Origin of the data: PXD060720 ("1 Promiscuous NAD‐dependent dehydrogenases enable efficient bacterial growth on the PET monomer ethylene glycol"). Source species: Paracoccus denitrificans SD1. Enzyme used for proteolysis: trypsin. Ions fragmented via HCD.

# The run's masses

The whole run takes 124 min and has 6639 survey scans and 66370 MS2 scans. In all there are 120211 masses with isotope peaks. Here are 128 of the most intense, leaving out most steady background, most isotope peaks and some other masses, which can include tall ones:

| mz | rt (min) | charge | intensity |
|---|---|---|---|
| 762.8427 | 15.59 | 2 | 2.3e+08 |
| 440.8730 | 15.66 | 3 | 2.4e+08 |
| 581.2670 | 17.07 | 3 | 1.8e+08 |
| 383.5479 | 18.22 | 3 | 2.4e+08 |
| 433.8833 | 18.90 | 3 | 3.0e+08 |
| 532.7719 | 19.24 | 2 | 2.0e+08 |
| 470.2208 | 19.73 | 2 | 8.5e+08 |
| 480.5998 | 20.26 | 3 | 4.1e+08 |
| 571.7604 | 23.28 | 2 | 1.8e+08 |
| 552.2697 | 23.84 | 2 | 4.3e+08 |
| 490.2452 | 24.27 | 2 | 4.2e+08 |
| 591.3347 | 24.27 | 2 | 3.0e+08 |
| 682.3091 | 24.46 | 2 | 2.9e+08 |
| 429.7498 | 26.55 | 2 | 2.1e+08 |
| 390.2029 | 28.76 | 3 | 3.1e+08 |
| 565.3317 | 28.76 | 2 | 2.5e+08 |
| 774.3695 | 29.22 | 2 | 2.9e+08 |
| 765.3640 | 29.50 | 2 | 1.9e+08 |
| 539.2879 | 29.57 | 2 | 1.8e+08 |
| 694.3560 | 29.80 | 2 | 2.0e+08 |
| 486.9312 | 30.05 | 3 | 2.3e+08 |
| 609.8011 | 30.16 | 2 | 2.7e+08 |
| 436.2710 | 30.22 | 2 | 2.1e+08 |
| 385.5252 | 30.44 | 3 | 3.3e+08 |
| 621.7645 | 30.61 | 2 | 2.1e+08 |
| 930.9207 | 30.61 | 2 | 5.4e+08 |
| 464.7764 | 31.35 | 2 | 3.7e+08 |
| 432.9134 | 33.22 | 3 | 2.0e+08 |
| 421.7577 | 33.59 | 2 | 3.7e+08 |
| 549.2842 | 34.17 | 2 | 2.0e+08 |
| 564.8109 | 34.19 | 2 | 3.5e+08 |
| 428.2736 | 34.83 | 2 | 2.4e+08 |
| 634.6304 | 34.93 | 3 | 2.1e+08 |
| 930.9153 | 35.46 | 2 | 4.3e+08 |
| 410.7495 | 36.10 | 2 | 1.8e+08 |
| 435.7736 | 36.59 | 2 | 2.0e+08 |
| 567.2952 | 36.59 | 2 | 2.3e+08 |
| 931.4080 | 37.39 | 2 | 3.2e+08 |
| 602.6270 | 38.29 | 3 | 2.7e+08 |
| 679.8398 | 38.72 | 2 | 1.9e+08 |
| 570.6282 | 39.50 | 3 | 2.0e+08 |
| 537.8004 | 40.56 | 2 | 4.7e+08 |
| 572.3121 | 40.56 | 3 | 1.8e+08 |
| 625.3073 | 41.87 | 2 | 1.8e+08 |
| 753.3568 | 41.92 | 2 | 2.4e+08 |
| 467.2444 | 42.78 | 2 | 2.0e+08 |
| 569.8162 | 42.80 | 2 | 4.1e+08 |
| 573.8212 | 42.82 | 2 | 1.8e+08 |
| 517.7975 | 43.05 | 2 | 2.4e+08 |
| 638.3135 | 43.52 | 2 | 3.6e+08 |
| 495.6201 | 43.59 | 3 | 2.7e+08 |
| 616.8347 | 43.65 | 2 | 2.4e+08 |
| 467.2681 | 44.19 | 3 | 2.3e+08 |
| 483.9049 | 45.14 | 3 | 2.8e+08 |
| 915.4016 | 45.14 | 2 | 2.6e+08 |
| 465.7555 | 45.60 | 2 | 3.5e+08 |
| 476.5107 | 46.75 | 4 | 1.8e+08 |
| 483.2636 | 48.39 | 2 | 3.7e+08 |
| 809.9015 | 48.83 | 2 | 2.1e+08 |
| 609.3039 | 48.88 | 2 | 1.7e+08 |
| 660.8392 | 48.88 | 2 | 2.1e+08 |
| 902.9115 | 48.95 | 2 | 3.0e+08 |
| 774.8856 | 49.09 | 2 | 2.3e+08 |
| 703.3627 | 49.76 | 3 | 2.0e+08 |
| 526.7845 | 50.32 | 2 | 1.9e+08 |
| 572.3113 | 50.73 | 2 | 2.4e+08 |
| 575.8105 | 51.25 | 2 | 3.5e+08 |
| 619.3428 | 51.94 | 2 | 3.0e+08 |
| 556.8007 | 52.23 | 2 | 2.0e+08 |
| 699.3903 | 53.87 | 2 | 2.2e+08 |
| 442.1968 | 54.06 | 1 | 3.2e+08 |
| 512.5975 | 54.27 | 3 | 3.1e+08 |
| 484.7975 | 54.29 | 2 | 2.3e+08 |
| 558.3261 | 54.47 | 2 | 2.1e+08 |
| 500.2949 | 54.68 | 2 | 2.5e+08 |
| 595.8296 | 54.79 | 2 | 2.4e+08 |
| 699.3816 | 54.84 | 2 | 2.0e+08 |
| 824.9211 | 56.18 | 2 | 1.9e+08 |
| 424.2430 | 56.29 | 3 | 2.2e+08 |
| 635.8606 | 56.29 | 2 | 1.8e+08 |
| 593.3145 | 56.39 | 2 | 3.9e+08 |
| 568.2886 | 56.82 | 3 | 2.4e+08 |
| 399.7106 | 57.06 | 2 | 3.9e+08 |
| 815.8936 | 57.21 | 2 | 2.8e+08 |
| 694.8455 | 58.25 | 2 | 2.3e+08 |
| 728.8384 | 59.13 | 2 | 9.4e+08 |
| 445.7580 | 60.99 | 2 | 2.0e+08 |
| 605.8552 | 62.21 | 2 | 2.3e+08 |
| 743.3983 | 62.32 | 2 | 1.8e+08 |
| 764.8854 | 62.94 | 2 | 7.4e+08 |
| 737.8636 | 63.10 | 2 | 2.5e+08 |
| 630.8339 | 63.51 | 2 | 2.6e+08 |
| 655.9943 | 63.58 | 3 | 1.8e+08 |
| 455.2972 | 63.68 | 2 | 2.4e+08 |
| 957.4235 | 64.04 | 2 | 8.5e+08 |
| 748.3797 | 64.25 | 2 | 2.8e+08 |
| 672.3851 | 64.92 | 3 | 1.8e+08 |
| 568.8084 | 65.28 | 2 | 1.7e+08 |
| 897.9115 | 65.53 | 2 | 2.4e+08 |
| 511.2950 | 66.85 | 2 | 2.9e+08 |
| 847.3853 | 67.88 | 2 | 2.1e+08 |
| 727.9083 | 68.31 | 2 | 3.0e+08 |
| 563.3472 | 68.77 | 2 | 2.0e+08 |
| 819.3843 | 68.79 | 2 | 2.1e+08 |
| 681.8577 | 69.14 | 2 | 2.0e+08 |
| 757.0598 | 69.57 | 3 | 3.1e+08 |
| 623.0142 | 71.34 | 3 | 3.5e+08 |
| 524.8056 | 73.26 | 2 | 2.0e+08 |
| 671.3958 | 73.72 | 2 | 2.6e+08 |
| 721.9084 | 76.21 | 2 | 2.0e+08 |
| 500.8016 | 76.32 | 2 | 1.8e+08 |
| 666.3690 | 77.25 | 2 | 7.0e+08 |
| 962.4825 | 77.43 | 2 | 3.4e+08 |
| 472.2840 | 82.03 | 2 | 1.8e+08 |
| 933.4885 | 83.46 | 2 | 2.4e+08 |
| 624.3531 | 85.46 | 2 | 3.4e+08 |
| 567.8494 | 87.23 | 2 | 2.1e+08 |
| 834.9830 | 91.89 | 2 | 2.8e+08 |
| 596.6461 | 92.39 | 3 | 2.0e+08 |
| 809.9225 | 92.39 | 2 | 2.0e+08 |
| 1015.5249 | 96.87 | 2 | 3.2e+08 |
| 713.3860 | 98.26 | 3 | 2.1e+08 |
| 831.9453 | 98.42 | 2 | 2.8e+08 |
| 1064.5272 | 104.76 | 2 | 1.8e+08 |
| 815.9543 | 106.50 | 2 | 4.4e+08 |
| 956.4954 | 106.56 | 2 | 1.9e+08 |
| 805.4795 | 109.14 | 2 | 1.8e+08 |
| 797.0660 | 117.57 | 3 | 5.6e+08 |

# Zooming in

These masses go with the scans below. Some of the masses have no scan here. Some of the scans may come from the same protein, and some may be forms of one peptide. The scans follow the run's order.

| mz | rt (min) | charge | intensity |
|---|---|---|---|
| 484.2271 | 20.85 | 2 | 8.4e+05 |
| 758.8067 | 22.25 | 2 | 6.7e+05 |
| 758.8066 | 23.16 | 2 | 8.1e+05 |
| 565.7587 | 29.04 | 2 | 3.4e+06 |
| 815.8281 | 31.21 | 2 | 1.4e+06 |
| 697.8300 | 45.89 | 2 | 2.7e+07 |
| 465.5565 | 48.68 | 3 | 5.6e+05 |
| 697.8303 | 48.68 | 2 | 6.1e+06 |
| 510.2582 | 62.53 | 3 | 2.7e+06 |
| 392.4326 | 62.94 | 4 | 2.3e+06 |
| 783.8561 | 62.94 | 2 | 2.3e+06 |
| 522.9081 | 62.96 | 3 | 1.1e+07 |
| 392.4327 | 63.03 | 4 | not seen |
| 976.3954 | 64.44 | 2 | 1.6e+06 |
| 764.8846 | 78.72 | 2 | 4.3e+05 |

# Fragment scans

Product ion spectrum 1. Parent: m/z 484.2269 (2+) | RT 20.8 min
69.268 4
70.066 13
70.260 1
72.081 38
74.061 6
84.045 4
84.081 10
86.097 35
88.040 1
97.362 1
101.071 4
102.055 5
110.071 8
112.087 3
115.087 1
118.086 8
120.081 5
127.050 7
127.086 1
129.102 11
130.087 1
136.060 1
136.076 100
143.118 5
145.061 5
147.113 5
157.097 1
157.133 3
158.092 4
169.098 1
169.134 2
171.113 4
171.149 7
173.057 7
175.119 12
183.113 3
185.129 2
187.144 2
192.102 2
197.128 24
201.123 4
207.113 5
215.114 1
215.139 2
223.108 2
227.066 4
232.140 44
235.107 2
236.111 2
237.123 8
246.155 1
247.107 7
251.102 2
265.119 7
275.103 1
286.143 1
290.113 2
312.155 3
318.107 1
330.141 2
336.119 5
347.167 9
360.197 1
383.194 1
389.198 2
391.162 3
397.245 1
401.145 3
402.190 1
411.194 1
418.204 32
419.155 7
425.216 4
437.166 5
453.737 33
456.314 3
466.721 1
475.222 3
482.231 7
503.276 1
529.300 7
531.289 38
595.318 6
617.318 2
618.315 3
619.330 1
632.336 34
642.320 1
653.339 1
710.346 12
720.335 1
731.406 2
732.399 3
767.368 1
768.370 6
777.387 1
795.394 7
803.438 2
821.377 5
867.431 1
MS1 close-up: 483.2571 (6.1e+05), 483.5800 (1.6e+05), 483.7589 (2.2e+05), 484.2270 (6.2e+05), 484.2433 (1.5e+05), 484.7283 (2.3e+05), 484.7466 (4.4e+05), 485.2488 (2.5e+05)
Potential peptides:
1) GDYTLADGR - 99%
From: Outer membrane porin (Pden_2763, A1B5Q3)
Identified fragments:
immonium T	74.061
immonium L/I	86.097
immonium D	88.040
immonium R-NH3	112.087
immonium Y	136.076
a2	145.061
LA-CO internal	157.133
y1-NH3	158.092
b2	173.057
y1	175.119
LA internal	185.129
TL-CO internal	187.144
TL-H2O internal	197.128
y2-NH3	215.114
TL internal	215.139
y2	232.140
YT-CO internal	237.123
YT-H2O internal	247.107
YT internal	265.119
b3-H2O	318.107
y3-NH3	330.141
b3	336.119
y3	347.167
y7-H2O++	389.198
y4	418.204
b4-H2O	419.155
b4	437.166
precursor-H2O++	475.222
y5	531.289
y6	632.336
y7-H2O	777.387
y7	795.394

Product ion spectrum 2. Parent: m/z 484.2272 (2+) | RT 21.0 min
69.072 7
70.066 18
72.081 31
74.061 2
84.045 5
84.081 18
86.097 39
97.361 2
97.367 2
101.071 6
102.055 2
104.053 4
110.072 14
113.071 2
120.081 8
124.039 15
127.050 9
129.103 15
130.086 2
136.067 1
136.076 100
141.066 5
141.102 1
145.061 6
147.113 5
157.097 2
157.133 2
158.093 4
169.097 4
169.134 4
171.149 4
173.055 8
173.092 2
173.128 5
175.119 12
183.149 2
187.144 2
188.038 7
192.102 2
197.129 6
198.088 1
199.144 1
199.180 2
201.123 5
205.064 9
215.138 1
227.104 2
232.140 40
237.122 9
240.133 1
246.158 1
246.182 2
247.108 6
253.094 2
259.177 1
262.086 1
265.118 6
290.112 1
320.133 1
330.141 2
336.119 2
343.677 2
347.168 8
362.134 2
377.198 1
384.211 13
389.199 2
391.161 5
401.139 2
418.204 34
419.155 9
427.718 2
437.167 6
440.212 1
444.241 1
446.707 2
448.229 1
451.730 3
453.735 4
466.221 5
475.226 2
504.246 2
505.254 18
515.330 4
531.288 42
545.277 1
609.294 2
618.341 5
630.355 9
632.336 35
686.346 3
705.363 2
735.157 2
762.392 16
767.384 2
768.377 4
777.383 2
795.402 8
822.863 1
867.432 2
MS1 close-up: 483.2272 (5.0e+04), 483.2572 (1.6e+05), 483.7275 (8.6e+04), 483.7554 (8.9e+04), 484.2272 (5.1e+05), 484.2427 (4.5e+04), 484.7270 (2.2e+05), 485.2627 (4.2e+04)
The same precursor as scan 1 and at about the same time. The peaks in common include scan 1's b4, y1, y2, y3, y4, y5, y6 and y7.
Potential peptides:
1) GDYTLADGR - 99%
From: Outer membrane porin (Pden_2763, A1B5Q3)
Identified fragments:
immonium T	74.061
immonium L/I	86.097
immonium Y	136.076
a2	145.061
y1-NH3	158.093
b2	173.055
y1	175.119
TL-CO internal	187.144
TL-H2O internal	197.129
TL internal	215.138
y2	232.140
YT-CO internal	237.122
YT-H2O internal	247.108
YT internal	265.118
y3-NH3	330.141
b3	336.119
y3	347.168
y7-H2O++	389.199
y4	418.204
b4-H2O	419.155
b4	437.167
y8-H2O++	446.707
precursor-H2O++	475.226
y5	531.288
y6	632.336
y7-H2O	777.383
y7	795.402

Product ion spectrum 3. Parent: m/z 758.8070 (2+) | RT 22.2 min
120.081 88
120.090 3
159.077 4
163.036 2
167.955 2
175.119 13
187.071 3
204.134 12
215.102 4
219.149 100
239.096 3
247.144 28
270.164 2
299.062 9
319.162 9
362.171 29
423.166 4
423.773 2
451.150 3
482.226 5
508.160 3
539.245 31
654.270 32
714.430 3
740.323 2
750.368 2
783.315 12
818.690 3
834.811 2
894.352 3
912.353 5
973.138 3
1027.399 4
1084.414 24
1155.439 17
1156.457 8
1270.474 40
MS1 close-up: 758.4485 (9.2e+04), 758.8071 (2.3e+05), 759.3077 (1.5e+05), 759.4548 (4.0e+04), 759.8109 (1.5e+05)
Potential peptides:
1) FVDAGDEEDGYDGK - 99%
From: Outer membrane porin (Pden_2763, A1B5Q3)
Identified fragments:
immonium F	120.081
DA-CO internal	159.077
DA internal	187.071
y2	204.134
VD internal	215.102
a2	219.149
b2	247.144
y3	319.162
b3	362.171
y4	482.226
y5	539.245
y6	654.270
y7	783.315
y8-H2O	894.352
y8	912.353
y9	1027.399
y10	1084.414
y11	1155.439
y12	1270.474

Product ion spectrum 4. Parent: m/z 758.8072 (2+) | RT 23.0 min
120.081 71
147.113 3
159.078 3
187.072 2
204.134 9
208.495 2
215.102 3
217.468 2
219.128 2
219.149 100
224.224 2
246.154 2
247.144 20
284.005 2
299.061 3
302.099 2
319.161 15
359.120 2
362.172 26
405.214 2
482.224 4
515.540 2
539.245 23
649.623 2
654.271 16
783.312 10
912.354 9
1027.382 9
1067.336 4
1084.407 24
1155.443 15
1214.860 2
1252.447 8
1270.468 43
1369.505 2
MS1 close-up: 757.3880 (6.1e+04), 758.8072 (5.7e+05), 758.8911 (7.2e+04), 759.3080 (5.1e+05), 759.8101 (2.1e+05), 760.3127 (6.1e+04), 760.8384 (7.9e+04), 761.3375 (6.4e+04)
The same precursor as scan 3. The peaks in common include that scan's y5, y6, y7, y8, y9, y10, y11 and y12.
Potential peptides:
1) FVDAGDEEDGYDGK - 99%
From: Outer membrane porin (Pden_2763, A1B5Q3)
Identified fragments:
immonium F	120.081
y1	147.113
DA-CO internal	159.078
DA internal	187.072
y2	204.134
VD internal	215.102
a2	219.149
b2	247.144
GDE internal	302.099
y3	319.161
DAGD internal	359.120
b3	362.172
y4	482.224
y5	539.245
y6	654.271
y7	783.312
y8	912.354
y9	1027.382
y10	1084.407
y11	1155.443
y12-H2O	1252.447
y12	1270.468

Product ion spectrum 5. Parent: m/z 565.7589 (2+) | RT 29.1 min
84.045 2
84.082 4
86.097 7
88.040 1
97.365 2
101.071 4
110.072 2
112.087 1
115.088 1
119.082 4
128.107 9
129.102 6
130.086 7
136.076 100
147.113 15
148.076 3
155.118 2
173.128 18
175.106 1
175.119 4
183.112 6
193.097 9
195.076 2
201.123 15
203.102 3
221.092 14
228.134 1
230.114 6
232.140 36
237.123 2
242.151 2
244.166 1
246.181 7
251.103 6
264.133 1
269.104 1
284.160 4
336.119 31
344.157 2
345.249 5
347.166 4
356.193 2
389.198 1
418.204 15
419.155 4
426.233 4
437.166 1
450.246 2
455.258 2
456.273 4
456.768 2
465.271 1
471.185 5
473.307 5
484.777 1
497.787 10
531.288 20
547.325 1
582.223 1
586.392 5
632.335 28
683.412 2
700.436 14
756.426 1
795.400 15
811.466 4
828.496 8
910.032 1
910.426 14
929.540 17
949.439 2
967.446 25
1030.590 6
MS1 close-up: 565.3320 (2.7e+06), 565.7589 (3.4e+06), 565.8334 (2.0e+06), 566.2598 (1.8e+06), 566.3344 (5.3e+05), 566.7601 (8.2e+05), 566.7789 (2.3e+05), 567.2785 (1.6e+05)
Relative to scan 2, this peptide measures about 163.06 Da heavier. Shared peaks include scan 2's y1, y2, y3, y4, y5, y6 and y7. Shifted by that mass: scan 2's b2 to 336.119 (b3 here).
Potential peptides:
1) YGDYTLADGR - 99%
From: Outer membrane porin (Pden_2763, A1B5Q3)
Identified fragments:
immonium L/I	86.097
immonium D	88.040
immonium R-NH3	112.087
immonium Y	136.076
y1	175.119
a2	193.097
b2	221.092
y2	232.140
b3	336.119
y3	347.166
y7-H2O++	389.198
y4	418.204
GDYT internal	437.166
y5	531.288
b5-H2O	582.223
y6	632.335
y7	795.400
y8	910.426
y9-H2O	949.439
y9	967.446

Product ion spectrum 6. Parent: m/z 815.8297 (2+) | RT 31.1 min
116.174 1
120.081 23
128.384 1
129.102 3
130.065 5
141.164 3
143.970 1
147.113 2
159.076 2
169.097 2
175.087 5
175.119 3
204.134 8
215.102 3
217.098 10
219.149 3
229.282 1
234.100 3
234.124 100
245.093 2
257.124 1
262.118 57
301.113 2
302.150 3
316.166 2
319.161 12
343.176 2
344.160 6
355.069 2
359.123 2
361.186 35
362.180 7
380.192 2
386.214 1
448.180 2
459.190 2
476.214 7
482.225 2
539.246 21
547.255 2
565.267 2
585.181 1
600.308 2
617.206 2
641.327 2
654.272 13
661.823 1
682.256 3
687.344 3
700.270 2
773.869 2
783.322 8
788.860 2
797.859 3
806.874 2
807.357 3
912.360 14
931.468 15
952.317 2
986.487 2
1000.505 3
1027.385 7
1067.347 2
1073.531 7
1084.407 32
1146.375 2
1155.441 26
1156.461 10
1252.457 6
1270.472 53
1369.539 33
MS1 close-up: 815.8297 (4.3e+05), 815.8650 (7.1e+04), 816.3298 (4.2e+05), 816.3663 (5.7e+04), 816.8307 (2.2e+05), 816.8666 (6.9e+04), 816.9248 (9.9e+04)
Against scan 4, this peptide measures about 114.05 Da heavier. Recurring here: scan 4's y5, y6, y7, y8, y9, y10, y11 and y12. Moved by the same mass: scan 4's b2 to 361.186 (b3 here), b3 to 476.214 (b4 here).
Potential peptides:
1) NFVDAGDEEDGYDGK - 99%
From: Outer membrane porin (Pden_2763, A1B5Q3)
Identified fragments:
immonium F	120.081
y1-H2O	129.102
y1	147.113
y2	204.134
VD internal	215.102
a2	234.124
b2-NH3	245.093
b2	262.118
y3	319.161
b3-H2O	343.176
b3-NH3	344.160
b3	361.186
b4-NH3	459.190
b4	476.214
y4	482.225
y5	539.246
b5	547.255
y6	654.272
y7	783.322
y8	912.360
y9	1027.385
y10	1084.407
y11	1155.441
y12-H2O	1252.457
y12	1270.472
y13	1369.539

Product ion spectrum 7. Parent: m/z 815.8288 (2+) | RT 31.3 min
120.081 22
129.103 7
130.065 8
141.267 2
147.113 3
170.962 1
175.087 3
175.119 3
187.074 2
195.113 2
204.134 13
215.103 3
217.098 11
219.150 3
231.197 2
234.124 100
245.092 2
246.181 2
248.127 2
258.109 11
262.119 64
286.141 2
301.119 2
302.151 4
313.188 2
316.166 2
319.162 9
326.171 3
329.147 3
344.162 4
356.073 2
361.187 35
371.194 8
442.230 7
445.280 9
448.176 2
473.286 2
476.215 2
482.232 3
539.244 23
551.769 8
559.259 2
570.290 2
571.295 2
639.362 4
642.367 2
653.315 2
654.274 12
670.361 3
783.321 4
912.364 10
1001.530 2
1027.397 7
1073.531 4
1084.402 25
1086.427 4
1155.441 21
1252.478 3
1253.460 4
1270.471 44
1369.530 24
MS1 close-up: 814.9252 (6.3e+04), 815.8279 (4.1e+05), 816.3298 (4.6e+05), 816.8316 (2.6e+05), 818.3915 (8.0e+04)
Same precursor as scan 6 and at about the same time. Recurring here: that scan's y6, y7, y8, y9, y10, y11, y12 and y13.
Potential peptides:
1) NFVDAGDEEDGYDGK - 99%
From: Outer membrane porin (Pden_2763, A1B5Q3)
Identified fragments:
immonium F	120.081
y1-H2O	129.103
y1	147.113
DA internal	187.074
y2	204.134
VD internal	215.103
a2	234.124
b2-NH3	245.092
b2	262.119
VDA internal	286.141
y3	319.162
b3-NH3	344.162
b3	361.187
y8-NH3++	448.176
b4	476.215
y4	482.232
y5	539.244
y6	654.274
y7	783.321
y8	912.364
y9	1027.397
y10	1084.402
y11	1155.441
y12-H2O	1252.478
y12-NH3	1253.460
y12	1270.471
y13	1369.530

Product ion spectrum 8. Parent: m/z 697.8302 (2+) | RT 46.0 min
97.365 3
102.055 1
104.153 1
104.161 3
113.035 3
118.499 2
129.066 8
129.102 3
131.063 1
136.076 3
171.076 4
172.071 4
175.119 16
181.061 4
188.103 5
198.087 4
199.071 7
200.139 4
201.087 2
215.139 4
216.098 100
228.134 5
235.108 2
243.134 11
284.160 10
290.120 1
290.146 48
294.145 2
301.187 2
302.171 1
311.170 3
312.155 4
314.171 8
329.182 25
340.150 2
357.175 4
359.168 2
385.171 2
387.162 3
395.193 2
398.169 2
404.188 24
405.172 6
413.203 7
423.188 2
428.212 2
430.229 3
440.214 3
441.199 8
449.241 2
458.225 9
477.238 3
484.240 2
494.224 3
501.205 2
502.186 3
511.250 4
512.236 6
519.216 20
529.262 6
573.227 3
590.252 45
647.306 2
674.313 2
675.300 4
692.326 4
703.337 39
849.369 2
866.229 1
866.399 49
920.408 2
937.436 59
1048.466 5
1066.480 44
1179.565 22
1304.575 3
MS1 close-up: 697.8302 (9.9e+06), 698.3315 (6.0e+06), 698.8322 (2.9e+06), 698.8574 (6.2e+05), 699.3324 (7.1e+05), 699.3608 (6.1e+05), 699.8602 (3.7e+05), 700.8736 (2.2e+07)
Potential peptides:
1) TNLEAYIANN(+0.98)DR - 70%
2) TNLEAYIAN(+0.98)NDR - 25%
From: Outer membrane porin (Pden_2763, A1B5Q3)
Identified fragments (best match):
immonium E	102.055
immonium Y	136.076
y1	175.119
a2	188.103
b2-H2O	198.087
b2-NH3	199.071
NL-CO internal	200.139
EA internal	201.087
LE-CO internal	215.139
b2	216.098
NL internal	228.134
AY internal	235.108
LE internal	243.134
y2	290.146
a3	301.187
b3-H2O	311.170
b3-NH3	312.155
LEA internal	314.171
b3	329.182
NLE internal	357.175
y3-H2O	387.162
y3	405.172
NLEA internal	428.212
a4	430.229
b4-H2O	440.214
b4-NH3	441.199
b4	458.225
LEAY internal	477.238
y4-H2O	501.205
y4-NH3	502.186
b5-H2O	511.250
b5-NH3	512.236
y4	519.216
b5	529.262
y5-NH3	573.227
y5	590.252
y11++	647.306
b6-H2O	674.313
b6-NH3	675.300
b6	692.326
y6	703.337
y7-NH3	849.369
y7	866.399
y8-NH3	920.408
y8	937.436
y9-H2O	1048.466
y9	1066.480
y10	1179.565

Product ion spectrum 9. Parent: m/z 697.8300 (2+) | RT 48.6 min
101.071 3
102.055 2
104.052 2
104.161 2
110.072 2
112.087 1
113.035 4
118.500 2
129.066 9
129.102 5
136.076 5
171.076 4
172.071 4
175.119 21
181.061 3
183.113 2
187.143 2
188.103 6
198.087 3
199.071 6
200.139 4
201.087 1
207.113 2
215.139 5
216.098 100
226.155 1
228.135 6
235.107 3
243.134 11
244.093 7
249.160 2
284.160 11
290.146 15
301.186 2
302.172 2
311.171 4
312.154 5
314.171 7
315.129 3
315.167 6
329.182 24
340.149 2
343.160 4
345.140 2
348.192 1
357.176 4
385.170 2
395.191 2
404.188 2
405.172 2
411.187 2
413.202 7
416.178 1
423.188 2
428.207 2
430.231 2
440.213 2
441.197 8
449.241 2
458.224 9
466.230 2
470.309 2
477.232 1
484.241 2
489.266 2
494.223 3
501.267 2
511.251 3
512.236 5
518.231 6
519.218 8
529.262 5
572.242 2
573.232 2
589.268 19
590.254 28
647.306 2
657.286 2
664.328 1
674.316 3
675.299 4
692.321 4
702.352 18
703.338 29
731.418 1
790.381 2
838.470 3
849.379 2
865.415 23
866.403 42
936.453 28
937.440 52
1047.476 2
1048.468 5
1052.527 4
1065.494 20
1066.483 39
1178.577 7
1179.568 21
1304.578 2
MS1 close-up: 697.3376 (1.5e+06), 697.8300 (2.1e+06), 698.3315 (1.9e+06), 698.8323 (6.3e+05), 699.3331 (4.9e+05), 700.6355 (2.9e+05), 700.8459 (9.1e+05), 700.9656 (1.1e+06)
Potential peptides:
1) TNLEAYIANN(+0.98)DR - 85%
2) TNLEAYIAN(+0.98)NDR - 15%
From: Outer membrane porin (Pden_2763, A1B5Q3)
Identified fragments (best match):
immonium E	102.055
immonium R-NH3	112.087
immonium Y	136.076
y1	175.119
a2	188.103
b2-H2O	198.087
b2-NH3	199.071
NL-CO internal	200.139
EA internal	201.087
AY-CO internal	207.113
LE-CO internal	215.139
b2	216.098
NL internal	228.135
AY internal	235.107
LE internal	243.134
y2	290.146
a3	301.186
b3-H2O	311.171
b3-NH3	312.154
LEA internal	314.171
b3	329.182
AYI internal	348.192
NLE internal	357.176
y3	405.172
a4	430.231
b4-H2O	440.213
b4-NH3	441.197
b4	458.224
LEAY internal	477.232
a5	501.267
b5-H2O	511.251
b5-NH3	512.236
y4	519.218
b5	529.262
y5-H2O	572.242
y5-NH3	573.232
y5	590.254
y11++	647.306
a6	664.328
b6-H2O	674.316
b6-NH3	675.299
b6	692.321
y6	703.338
y7-NH3	849.379
y7	866.403
y8	937.440
y9-H2O	1048.468
y9	1066.483
y10	1179.568

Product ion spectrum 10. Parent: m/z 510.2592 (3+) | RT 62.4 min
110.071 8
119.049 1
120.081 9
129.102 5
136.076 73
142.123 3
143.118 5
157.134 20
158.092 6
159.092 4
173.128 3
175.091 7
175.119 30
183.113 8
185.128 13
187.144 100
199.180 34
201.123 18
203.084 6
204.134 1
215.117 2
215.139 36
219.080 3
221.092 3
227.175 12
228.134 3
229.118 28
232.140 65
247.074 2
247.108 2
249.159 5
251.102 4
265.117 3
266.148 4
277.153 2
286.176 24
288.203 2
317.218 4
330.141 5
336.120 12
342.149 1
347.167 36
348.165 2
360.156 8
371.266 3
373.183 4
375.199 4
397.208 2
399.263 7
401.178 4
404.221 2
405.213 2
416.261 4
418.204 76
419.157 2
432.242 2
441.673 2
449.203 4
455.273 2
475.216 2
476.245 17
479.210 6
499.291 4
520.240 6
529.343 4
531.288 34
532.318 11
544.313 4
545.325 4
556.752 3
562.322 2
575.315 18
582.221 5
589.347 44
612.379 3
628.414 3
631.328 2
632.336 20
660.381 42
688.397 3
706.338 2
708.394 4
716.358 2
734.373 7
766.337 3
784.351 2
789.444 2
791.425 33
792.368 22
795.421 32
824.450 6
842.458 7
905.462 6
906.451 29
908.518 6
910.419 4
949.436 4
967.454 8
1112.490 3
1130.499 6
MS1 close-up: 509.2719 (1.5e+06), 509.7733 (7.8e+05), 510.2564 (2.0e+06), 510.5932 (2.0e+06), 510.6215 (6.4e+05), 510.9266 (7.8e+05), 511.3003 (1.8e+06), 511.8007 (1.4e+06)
Compared with scan 5, the neutral mass is about 398.25 Da heavier. The peaks in common include scan 5's y1, y2, y3, y4, y5, y6, y8 and y9. Shifted by that mass: that scan's b3 to 734.373 (b7 here).
Potential peptides:
1) TIALYGDYTLADGR - 99%
From: Outer membrane porin (Pden_2763, A1B5Q3)
Identified fragments:
immonium Y	136.076
IA-CO internal	157.134
y1-NH3	158.092
y1	175.119
IA internal	185.128
a2	187.144
b2	215.139
YG internal	221.092
y2	232.140
YT-H2O internal	247.108
LY-CO internal	249.159
YT internal	265.117
y5++	266.148
LY internal	277.153
b3	286.176
y3-NH3	330.141
YGD internal	336.120
y3	347.167
a4	371.266
b4	399.263
y4-NH3	401.178
ALYG internal	405.213
y4	418.204
LYGD internal	449.203
y5	531.288
b5-H2O	544.313
y10-H2O++	556.752
b5	562.322
y6	632.336
b7-H2O	716.358
b7	734.373
y8	910.419
y9-H2O	949.436
y9	967.454
Another precursor seems to contribute: LDMAGPFIR, charge 2, m/z 510.27; its peaks: b2 229.118, y2 288.203, b3 360.156, y5 589.347, y6 660.381, y7 791.425, y8 906.451

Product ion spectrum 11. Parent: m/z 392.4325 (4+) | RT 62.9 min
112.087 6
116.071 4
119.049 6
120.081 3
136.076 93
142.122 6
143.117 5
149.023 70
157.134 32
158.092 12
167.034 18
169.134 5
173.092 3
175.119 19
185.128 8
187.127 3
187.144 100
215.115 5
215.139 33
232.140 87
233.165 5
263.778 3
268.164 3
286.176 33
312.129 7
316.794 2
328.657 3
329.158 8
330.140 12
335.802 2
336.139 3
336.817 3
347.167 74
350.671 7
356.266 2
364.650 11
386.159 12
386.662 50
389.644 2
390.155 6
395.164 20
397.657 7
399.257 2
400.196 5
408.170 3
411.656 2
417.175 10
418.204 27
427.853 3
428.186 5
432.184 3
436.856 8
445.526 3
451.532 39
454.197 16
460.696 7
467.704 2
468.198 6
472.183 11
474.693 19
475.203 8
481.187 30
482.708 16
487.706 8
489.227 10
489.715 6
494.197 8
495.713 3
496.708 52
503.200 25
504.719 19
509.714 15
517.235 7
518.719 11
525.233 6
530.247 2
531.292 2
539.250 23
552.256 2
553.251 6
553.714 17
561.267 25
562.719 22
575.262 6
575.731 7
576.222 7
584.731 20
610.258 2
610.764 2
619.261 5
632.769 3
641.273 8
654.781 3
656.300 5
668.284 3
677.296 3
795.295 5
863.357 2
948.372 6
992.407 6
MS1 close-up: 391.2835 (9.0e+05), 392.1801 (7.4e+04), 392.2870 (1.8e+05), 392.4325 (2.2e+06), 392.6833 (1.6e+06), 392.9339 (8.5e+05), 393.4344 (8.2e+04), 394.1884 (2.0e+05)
Relative to scan 10, the neutral mass is about 37.95 Da heavier. Shared peaks include scan 10's b2, b3, b4, y1, y2, y3, y4 and y5. Moved by the same mass: that scan's y8 to 948.372.
Potential peptides:
1) TIALYGDYTLADGR with a calcium ion in place of two protons (+37.947 Da); the site is not settled - 90%
From: Outer membrane porin (Pden_2763, A1B5Q3)
Identified fragments:
immonium R-NH3	112.087
immonium Y	136.076
IA-CO internal	157.134
y1-NH3	158.092
y1	175.119
IA internal	185.128
a2	187.144
y2-NH3	215.115
b2	215.139
y2	232.140
b3-H2O	268.164
b3	286.176
y3-H2O	329.158
y3-NH3	330.140
y3	347.167
b4	399.257
y4-H2O	400.196
y4	418.204
y8++	474.693
y9-H2O++	494.197
y9++	503.200
y5	531.292
y10-H2O++	575.731
y10-NH3++	576.222
y10++	584.731
y11++	641.273
y12-NH3++	668.284
y8	948.372

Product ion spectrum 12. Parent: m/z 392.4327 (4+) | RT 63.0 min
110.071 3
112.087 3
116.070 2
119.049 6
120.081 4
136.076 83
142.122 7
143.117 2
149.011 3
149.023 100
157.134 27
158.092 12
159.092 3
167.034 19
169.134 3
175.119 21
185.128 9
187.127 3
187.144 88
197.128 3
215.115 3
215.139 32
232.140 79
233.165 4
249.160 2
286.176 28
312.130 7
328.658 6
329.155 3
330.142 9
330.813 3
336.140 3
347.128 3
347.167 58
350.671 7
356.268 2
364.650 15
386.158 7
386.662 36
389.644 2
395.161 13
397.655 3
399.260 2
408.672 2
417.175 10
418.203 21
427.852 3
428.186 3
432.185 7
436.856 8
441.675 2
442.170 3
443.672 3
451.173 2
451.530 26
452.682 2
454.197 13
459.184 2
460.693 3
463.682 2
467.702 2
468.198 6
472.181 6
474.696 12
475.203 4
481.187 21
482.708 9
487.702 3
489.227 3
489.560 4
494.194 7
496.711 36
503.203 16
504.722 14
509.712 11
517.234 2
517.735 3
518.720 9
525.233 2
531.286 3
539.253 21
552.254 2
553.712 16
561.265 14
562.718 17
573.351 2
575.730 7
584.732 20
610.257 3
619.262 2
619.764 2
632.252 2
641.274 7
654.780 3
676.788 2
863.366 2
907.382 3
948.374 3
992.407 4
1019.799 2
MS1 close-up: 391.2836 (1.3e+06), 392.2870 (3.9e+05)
The same precursor as scan 11 and at about the same time. Recurring here: that scan's y2, y3, y4, y5, y8, y9++, y10++ and y11++.
Potential peptides:
1) TIALYGDYTLADGR with a calcium ion in place of two protons (+37.947 Da); the site is not settled - 90%
From: Outer membrane porin (Pden_2763, A1B5Q3)
Identified fragments:
immonium R-NH3	112.087
immonium Y	136.076
IA-CO internal	157.134
y1-NH3	158.092
y1	175.119
IA internal	185.128
a2	187.144
b2-H2O	197.128
y2-NH3	215.115
b2	215.139
y2	232.140
b3	286.176
y3-H2O	329.155
y3-NH3	330.142
y3	347.167
b4	399.260
y4	418.203
y9-H2O++	494.194
y9++	503.203
y5	531.286
y10-H2O++	575.730
y10++	584.732
y11++	641.274
y12++	676.788
y8	948.374

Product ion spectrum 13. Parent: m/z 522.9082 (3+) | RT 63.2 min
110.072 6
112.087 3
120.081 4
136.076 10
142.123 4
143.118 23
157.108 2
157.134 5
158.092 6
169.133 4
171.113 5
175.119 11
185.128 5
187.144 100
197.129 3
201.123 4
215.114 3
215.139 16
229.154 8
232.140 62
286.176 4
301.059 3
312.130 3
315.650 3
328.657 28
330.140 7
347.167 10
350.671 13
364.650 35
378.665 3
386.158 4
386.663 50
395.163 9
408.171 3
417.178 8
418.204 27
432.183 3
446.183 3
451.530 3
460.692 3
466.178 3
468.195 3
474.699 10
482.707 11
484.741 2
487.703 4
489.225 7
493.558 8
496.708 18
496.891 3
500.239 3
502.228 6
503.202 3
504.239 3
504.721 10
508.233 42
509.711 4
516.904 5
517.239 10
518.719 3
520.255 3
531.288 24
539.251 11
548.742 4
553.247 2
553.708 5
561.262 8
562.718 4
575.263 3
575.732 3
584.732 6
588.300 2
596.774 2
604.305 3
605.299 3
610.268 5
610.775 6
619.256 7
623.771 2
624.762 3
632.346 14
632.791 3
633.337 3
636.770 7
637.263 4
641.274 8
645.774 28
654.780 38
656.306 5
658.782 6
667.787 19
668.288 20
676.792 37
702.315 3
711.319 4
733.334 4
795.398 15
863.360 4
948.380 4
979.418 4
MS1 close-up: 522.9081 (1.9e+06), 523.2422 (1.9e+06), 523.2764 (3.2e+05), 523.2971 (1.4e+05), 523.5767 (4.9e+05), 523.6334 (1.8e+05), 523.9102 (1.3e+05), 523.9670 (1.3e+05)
The same neutral mass as scan 12, in a different charge state and at about the same time. Recurring here: that scan's y3, y4, y5, y8, y9++, y10++, y11++ and y12++.
Potential peptides:
1) TIALYGDYTLADGR with a calcium ion in place of two protons (+37.947 Da); the site is not settled - 90%
From: Outer membrane porin (Pden_2763, A1B5Q3)
Identified fragments:
immonium R-NH3	112.087
immonium Y	136.076
y1-H2O	157.108
IA-CO internal	157.134
y1-NH3	158.092
y1	175.119
IA internal	185.128
a2	187.144
b2-H2O	197.129
y2-NH3	215.114
b2	215.139
y2	232.140
b3	286.176
y3-NH3	330.140
y3	347.167
y4	418.204
y12+++	451.530
y8-NH3++	466.178
y13+++	489.225
y9++	503.202
precursor-H2O+++	516.904
y5	531.288
y10-H2O++	575.732
y10++	584.732
y11++	641.274
y12-H2O++	667.787
y12-H2O++ isotope	668.288
y12++	676.792
y13++	733.334
y7	795.398
y8	948.380

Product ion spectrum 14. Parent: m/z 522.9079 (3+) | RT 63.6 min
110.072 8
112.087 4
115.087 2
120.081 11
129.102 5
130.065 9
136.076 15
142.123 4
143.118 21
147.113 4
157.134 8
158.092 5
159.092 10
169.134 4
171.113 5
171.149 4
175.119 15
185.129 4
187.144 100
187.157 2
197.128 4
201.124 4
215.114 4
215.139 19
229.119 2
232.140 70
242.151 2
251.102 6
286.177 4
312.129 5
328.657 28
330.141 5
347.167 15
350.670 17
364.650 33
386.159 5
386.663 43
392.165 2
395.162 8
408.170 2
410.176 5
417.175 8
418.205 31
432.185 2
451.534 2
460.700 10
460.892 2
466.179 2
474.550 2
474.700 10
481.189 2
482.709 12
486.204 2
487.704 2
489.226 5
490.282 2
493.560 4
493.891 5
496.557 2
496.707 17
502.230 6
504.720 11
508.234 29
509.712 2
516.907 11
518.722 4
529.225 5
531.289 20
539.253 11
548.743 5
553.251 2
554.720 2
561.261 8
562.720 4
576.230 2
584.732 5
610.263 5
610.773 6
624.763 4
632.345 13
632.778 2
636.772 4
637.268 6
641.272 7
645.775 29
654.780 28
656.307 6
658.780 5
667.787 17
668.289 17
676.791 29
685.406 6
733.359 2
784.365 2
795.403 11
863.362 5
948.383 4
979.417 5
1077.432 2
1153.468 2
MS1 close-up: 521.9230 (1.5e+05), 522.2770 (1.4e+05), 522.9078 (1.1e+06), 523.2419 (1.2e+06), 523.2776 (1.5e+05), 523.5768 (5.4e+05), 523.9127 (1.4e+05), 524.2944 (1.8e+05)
Same neutral mass as scan 12, at another charge. Recurring here: that scan's y2, y3, y4, y5, y8, y10++, y11++ and y12++.
Potential peptides:
1) TIALYGDYTLADGR + a calcium ion in place of two protons (+37.947 Da) (site open) - 90%
From: Outer membrane porin (Pden_2763, A1B5Q3)
Identified fragments:
immonium R-NH3	112.087
immonium Y	136.076
IA-CO internal	157.134
y1-NH3	158.092
y1	175.119
IA internal	185.129
a2	187.144
b2-H2O	197.128
y2-NH3	215.114
b2	215.139
y2	232.140
b3	286.177
y3-NH3	330.141
y3	347.167
y4	418.205
y12+++	451.534
y8-NH3++	466.179
y13+++	489.226
precursor-H2O+++	516.907
y5	531.289
y10++	584.732
y6	632.345
y11++	641.272
y12-H2O++	667.787
y12-NH3++	668.289
y12++	676.791
y7	795.403
y8	948.383

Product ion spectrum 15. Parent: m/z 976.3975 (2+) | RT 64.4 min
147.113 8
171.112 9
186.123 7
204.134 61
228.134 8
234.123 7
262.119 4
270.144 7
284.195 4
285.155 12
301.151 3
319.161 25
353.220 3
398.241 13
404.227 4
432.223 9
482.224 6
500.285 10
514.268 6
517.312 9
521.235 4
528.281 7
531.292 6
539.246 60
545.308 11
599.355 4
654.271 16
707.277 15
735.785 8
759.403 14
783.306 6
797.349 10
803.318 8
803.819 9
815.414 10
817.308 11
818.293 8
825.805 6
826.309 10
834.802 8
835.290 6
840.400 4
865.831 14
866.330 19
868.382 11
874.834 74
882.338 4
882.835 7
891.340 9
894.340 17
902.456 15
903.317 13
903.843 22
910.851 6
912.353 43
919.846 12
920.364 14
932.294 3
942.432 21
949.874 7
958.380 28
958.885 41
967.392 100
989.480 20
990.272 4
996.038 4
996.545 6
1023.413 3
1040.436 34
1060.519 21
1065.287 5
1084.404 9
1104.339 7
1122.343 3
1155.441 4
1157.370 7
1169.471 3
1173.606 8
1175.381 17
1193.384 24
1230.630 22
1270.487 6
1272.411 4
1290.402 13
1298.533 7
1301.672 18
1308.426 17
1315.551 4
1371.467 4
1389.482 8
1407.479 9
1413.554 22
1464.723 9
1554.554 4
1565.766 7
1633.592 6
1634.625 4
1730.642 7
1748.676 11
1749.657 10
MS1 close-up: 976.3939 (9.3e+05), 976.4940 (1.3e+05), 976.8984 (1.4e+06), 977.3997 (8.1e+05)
Relative to scan 6, the neutral mass is about 321.14 Da heavier. Recurring here: scan 6's y3, y4, y5, y6, y7, y8, y10 and y11. Shifted by that mass: scan 6's b4 to 797.349 (b7 here), b5 to 868.382 (b8 here).
Potential peptides:
1) IGLNFVDAGDEEDGYDGK, carrying a calcium ion in place of two protons (+37.947 Da) at an undetermined site - 90%
From: Outer membrane porin (Pden_2763, A1B5Q3)
Identified fragments:
y1	147.113
b2	171.112
y2-H2O	186.123
y2	204.134
LN internal	228.134
NF-CO internal	234.123
NF internal	262.119
b3	284.195
GLN internal	285.155
y3-H2O	301.151
y3	319.161
b4	398.241
GLNF internal	432.223
y4	482.224
a5	517.312
y5-H2O	521.235
b5-NH3	528.281
y5	539.246
b5	545.308
y6	654.271
y7	783.306
b7	797.349
y15-H2O++	825.805
y15-H2O++ isotope	826.309
y15++	834.802
b8	868.382
y16-H2O++	882.338
y16-NH3++	882.835
y16++	891.340
y8-H2O	894.340
y17-H2O++	910.851
y8	912.353
y17++	919.846
precursor-H2O++	967.392
b10-NH3	1023.413
b10	1040.436
y10	1084.404
y11	1155.441
b11	1169.471
y12-H2O	1290.402
b12	1298.533
y12	1308.426
y13-H2O	1389.482
y13	1407.479
b13	1413.554
y14	1554.554
b16-H2O	1730.642
b16	1748.676

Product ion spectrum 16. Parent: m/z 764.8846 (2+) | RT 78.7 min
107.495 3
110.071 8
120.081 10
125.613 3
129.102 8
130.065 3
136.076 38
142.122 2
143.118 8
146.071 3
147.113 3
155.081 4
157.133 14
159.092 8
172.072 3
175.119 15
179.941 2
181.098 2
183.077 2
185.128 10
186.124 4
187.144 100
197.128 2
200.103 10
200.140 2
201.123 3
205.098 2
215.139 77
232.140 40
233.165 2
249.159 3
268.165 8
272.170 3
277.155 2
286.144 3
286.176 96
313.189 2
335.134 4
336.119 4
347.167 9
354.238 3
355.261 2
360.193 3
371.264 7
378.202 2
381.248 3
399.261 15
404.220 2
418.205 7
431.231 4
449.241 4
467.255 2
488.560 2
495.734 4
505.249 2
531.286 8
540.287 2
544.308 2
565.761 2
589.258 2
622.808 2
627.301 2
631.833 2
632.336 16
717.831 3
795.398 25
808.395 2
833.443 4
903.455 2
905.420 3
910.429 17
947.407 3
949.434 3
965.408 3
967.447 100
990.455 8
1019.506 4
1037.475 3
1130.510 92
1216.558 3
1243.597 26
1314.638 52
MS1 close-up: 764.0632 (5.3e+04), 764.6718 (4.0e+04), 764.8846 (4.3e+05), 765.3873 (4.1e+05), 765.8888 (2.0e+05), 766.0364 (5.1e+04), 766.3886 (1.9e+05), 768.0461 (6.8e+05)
The same neutral mass as scan 10, in a different charge state, but 16 min later. Shared peaks include scan 10's y1, y2, y3, y4, y5, y6, y8 and y9.
Potential peptides:
1) TIALYGDYTLADGR - 99%
From: Outer membrane porin (Pden_2763, A1B5Q3)
Identified fragments:
immonium Y	136.076
IA-CO internal	157.133
y1	175.119
IA internal	185.128
a2	187.144
b2-H2O	197.128
b2	215.139
y2	232.140
LY-CO internal	249.159
b3-H2O	268.165
LY internal	277.155
b3	286.176
YGD internal	336.119
y3	347.167
YTL-H2O internal	360.193
a4	371.264
YTL internal	378.202
b4-H2O	381.248
b4	399.261
y4	418.205
YTLA internal	449.241
y5	531.286
b5-H2O	544.308
y10++	565.761
y6	632.336
y7	795.398
y8	910.429
y9-H2O	949.434
y9	967.447
y10	1130.510
y11	1243.597
y12	1314.638

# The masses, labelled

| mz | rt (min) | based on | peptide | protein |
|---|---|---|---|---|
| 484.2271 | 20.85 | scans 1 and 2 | GDYTLADGR | Outer membrane porin (A1B5Q3) |
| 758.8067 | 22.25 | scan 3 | FVDAGDEEDGYDGK | Outer membrane porin (A1B5Q3) |
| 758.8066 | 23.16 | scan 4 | FVDAGDEEDGYDGK | Outer membrane porin (A1B5Q3) |
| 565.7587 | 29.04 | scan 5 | YGDYTLADGR | Outer membrane porin (A1B5Q3) |
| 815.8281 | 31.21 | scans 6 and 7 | NFVDAGDEEDGYDGK | Outer membrane porin (A1B5Q3) |
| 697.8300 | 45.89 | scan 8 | TNLEAYIANN(+0.98)DR (site uncertain) | Outer membrane porin (A1B5Q3) |
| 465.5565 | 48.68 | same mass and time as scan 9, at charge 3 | TNLEAYIANN(+0.98)DR (site uncertain) | Outer membrane porin (A1B5Q3) |
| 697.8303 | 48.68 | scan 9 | TNLEAYIANN(+0.98)DR (site uncertain) | Outer membrane porin (A1B5Q3) |
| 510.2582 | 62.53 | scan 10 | TIALYGDYTLADGR | Outer membrane porin (A1B5Q3) |
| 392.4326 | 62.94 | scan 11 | TIALYGDYTLADGR with a calcium ion in place of two protons (+37.947 Da); the site is not settled | Outer membrane porin (A1B5Q3) |
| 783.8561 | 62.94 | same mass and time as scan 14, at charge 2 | TIALYGDYTLADGR with a calcium ion in place of two protons (+37.947 Da) (unlocalised) | Outer membrane porin (A1B5Q3) |
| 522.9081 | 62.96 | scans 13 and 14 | TIALYGDYTLADGR with a calcium ion in place of two protons (+37.947 Da); the site is not settled | Outer membrane porin (A1B5Q3) |
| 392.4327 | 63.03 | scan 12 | TIALYGDYTLADGR, carrying a calcium ion in place of two protons (+37.947 Da) at an undetermined site | Outer membrane porin (A1B5Q3) |
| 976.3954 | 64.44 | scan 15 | IGLNFVDAGDEEDGYDGK with a calcium ion in place of two protons (+37.947 Da) (unlocalised) | Outer membrane porin (A1B5Q3) |
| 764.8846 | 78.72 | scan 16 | TIALYGDYTLADGR | Outer membrane porin (A1B5Q3) |

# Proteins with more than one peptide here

- Scans 1, 2, 3, 4, 5, 6, 7, 8, 9, 10, 11, 12, 13, 14, 15 and 16: 7 peptides of Outer membrane porin (Pden_2763, A1B5Q3). These scans cover residues 286-329 of its 373 residues.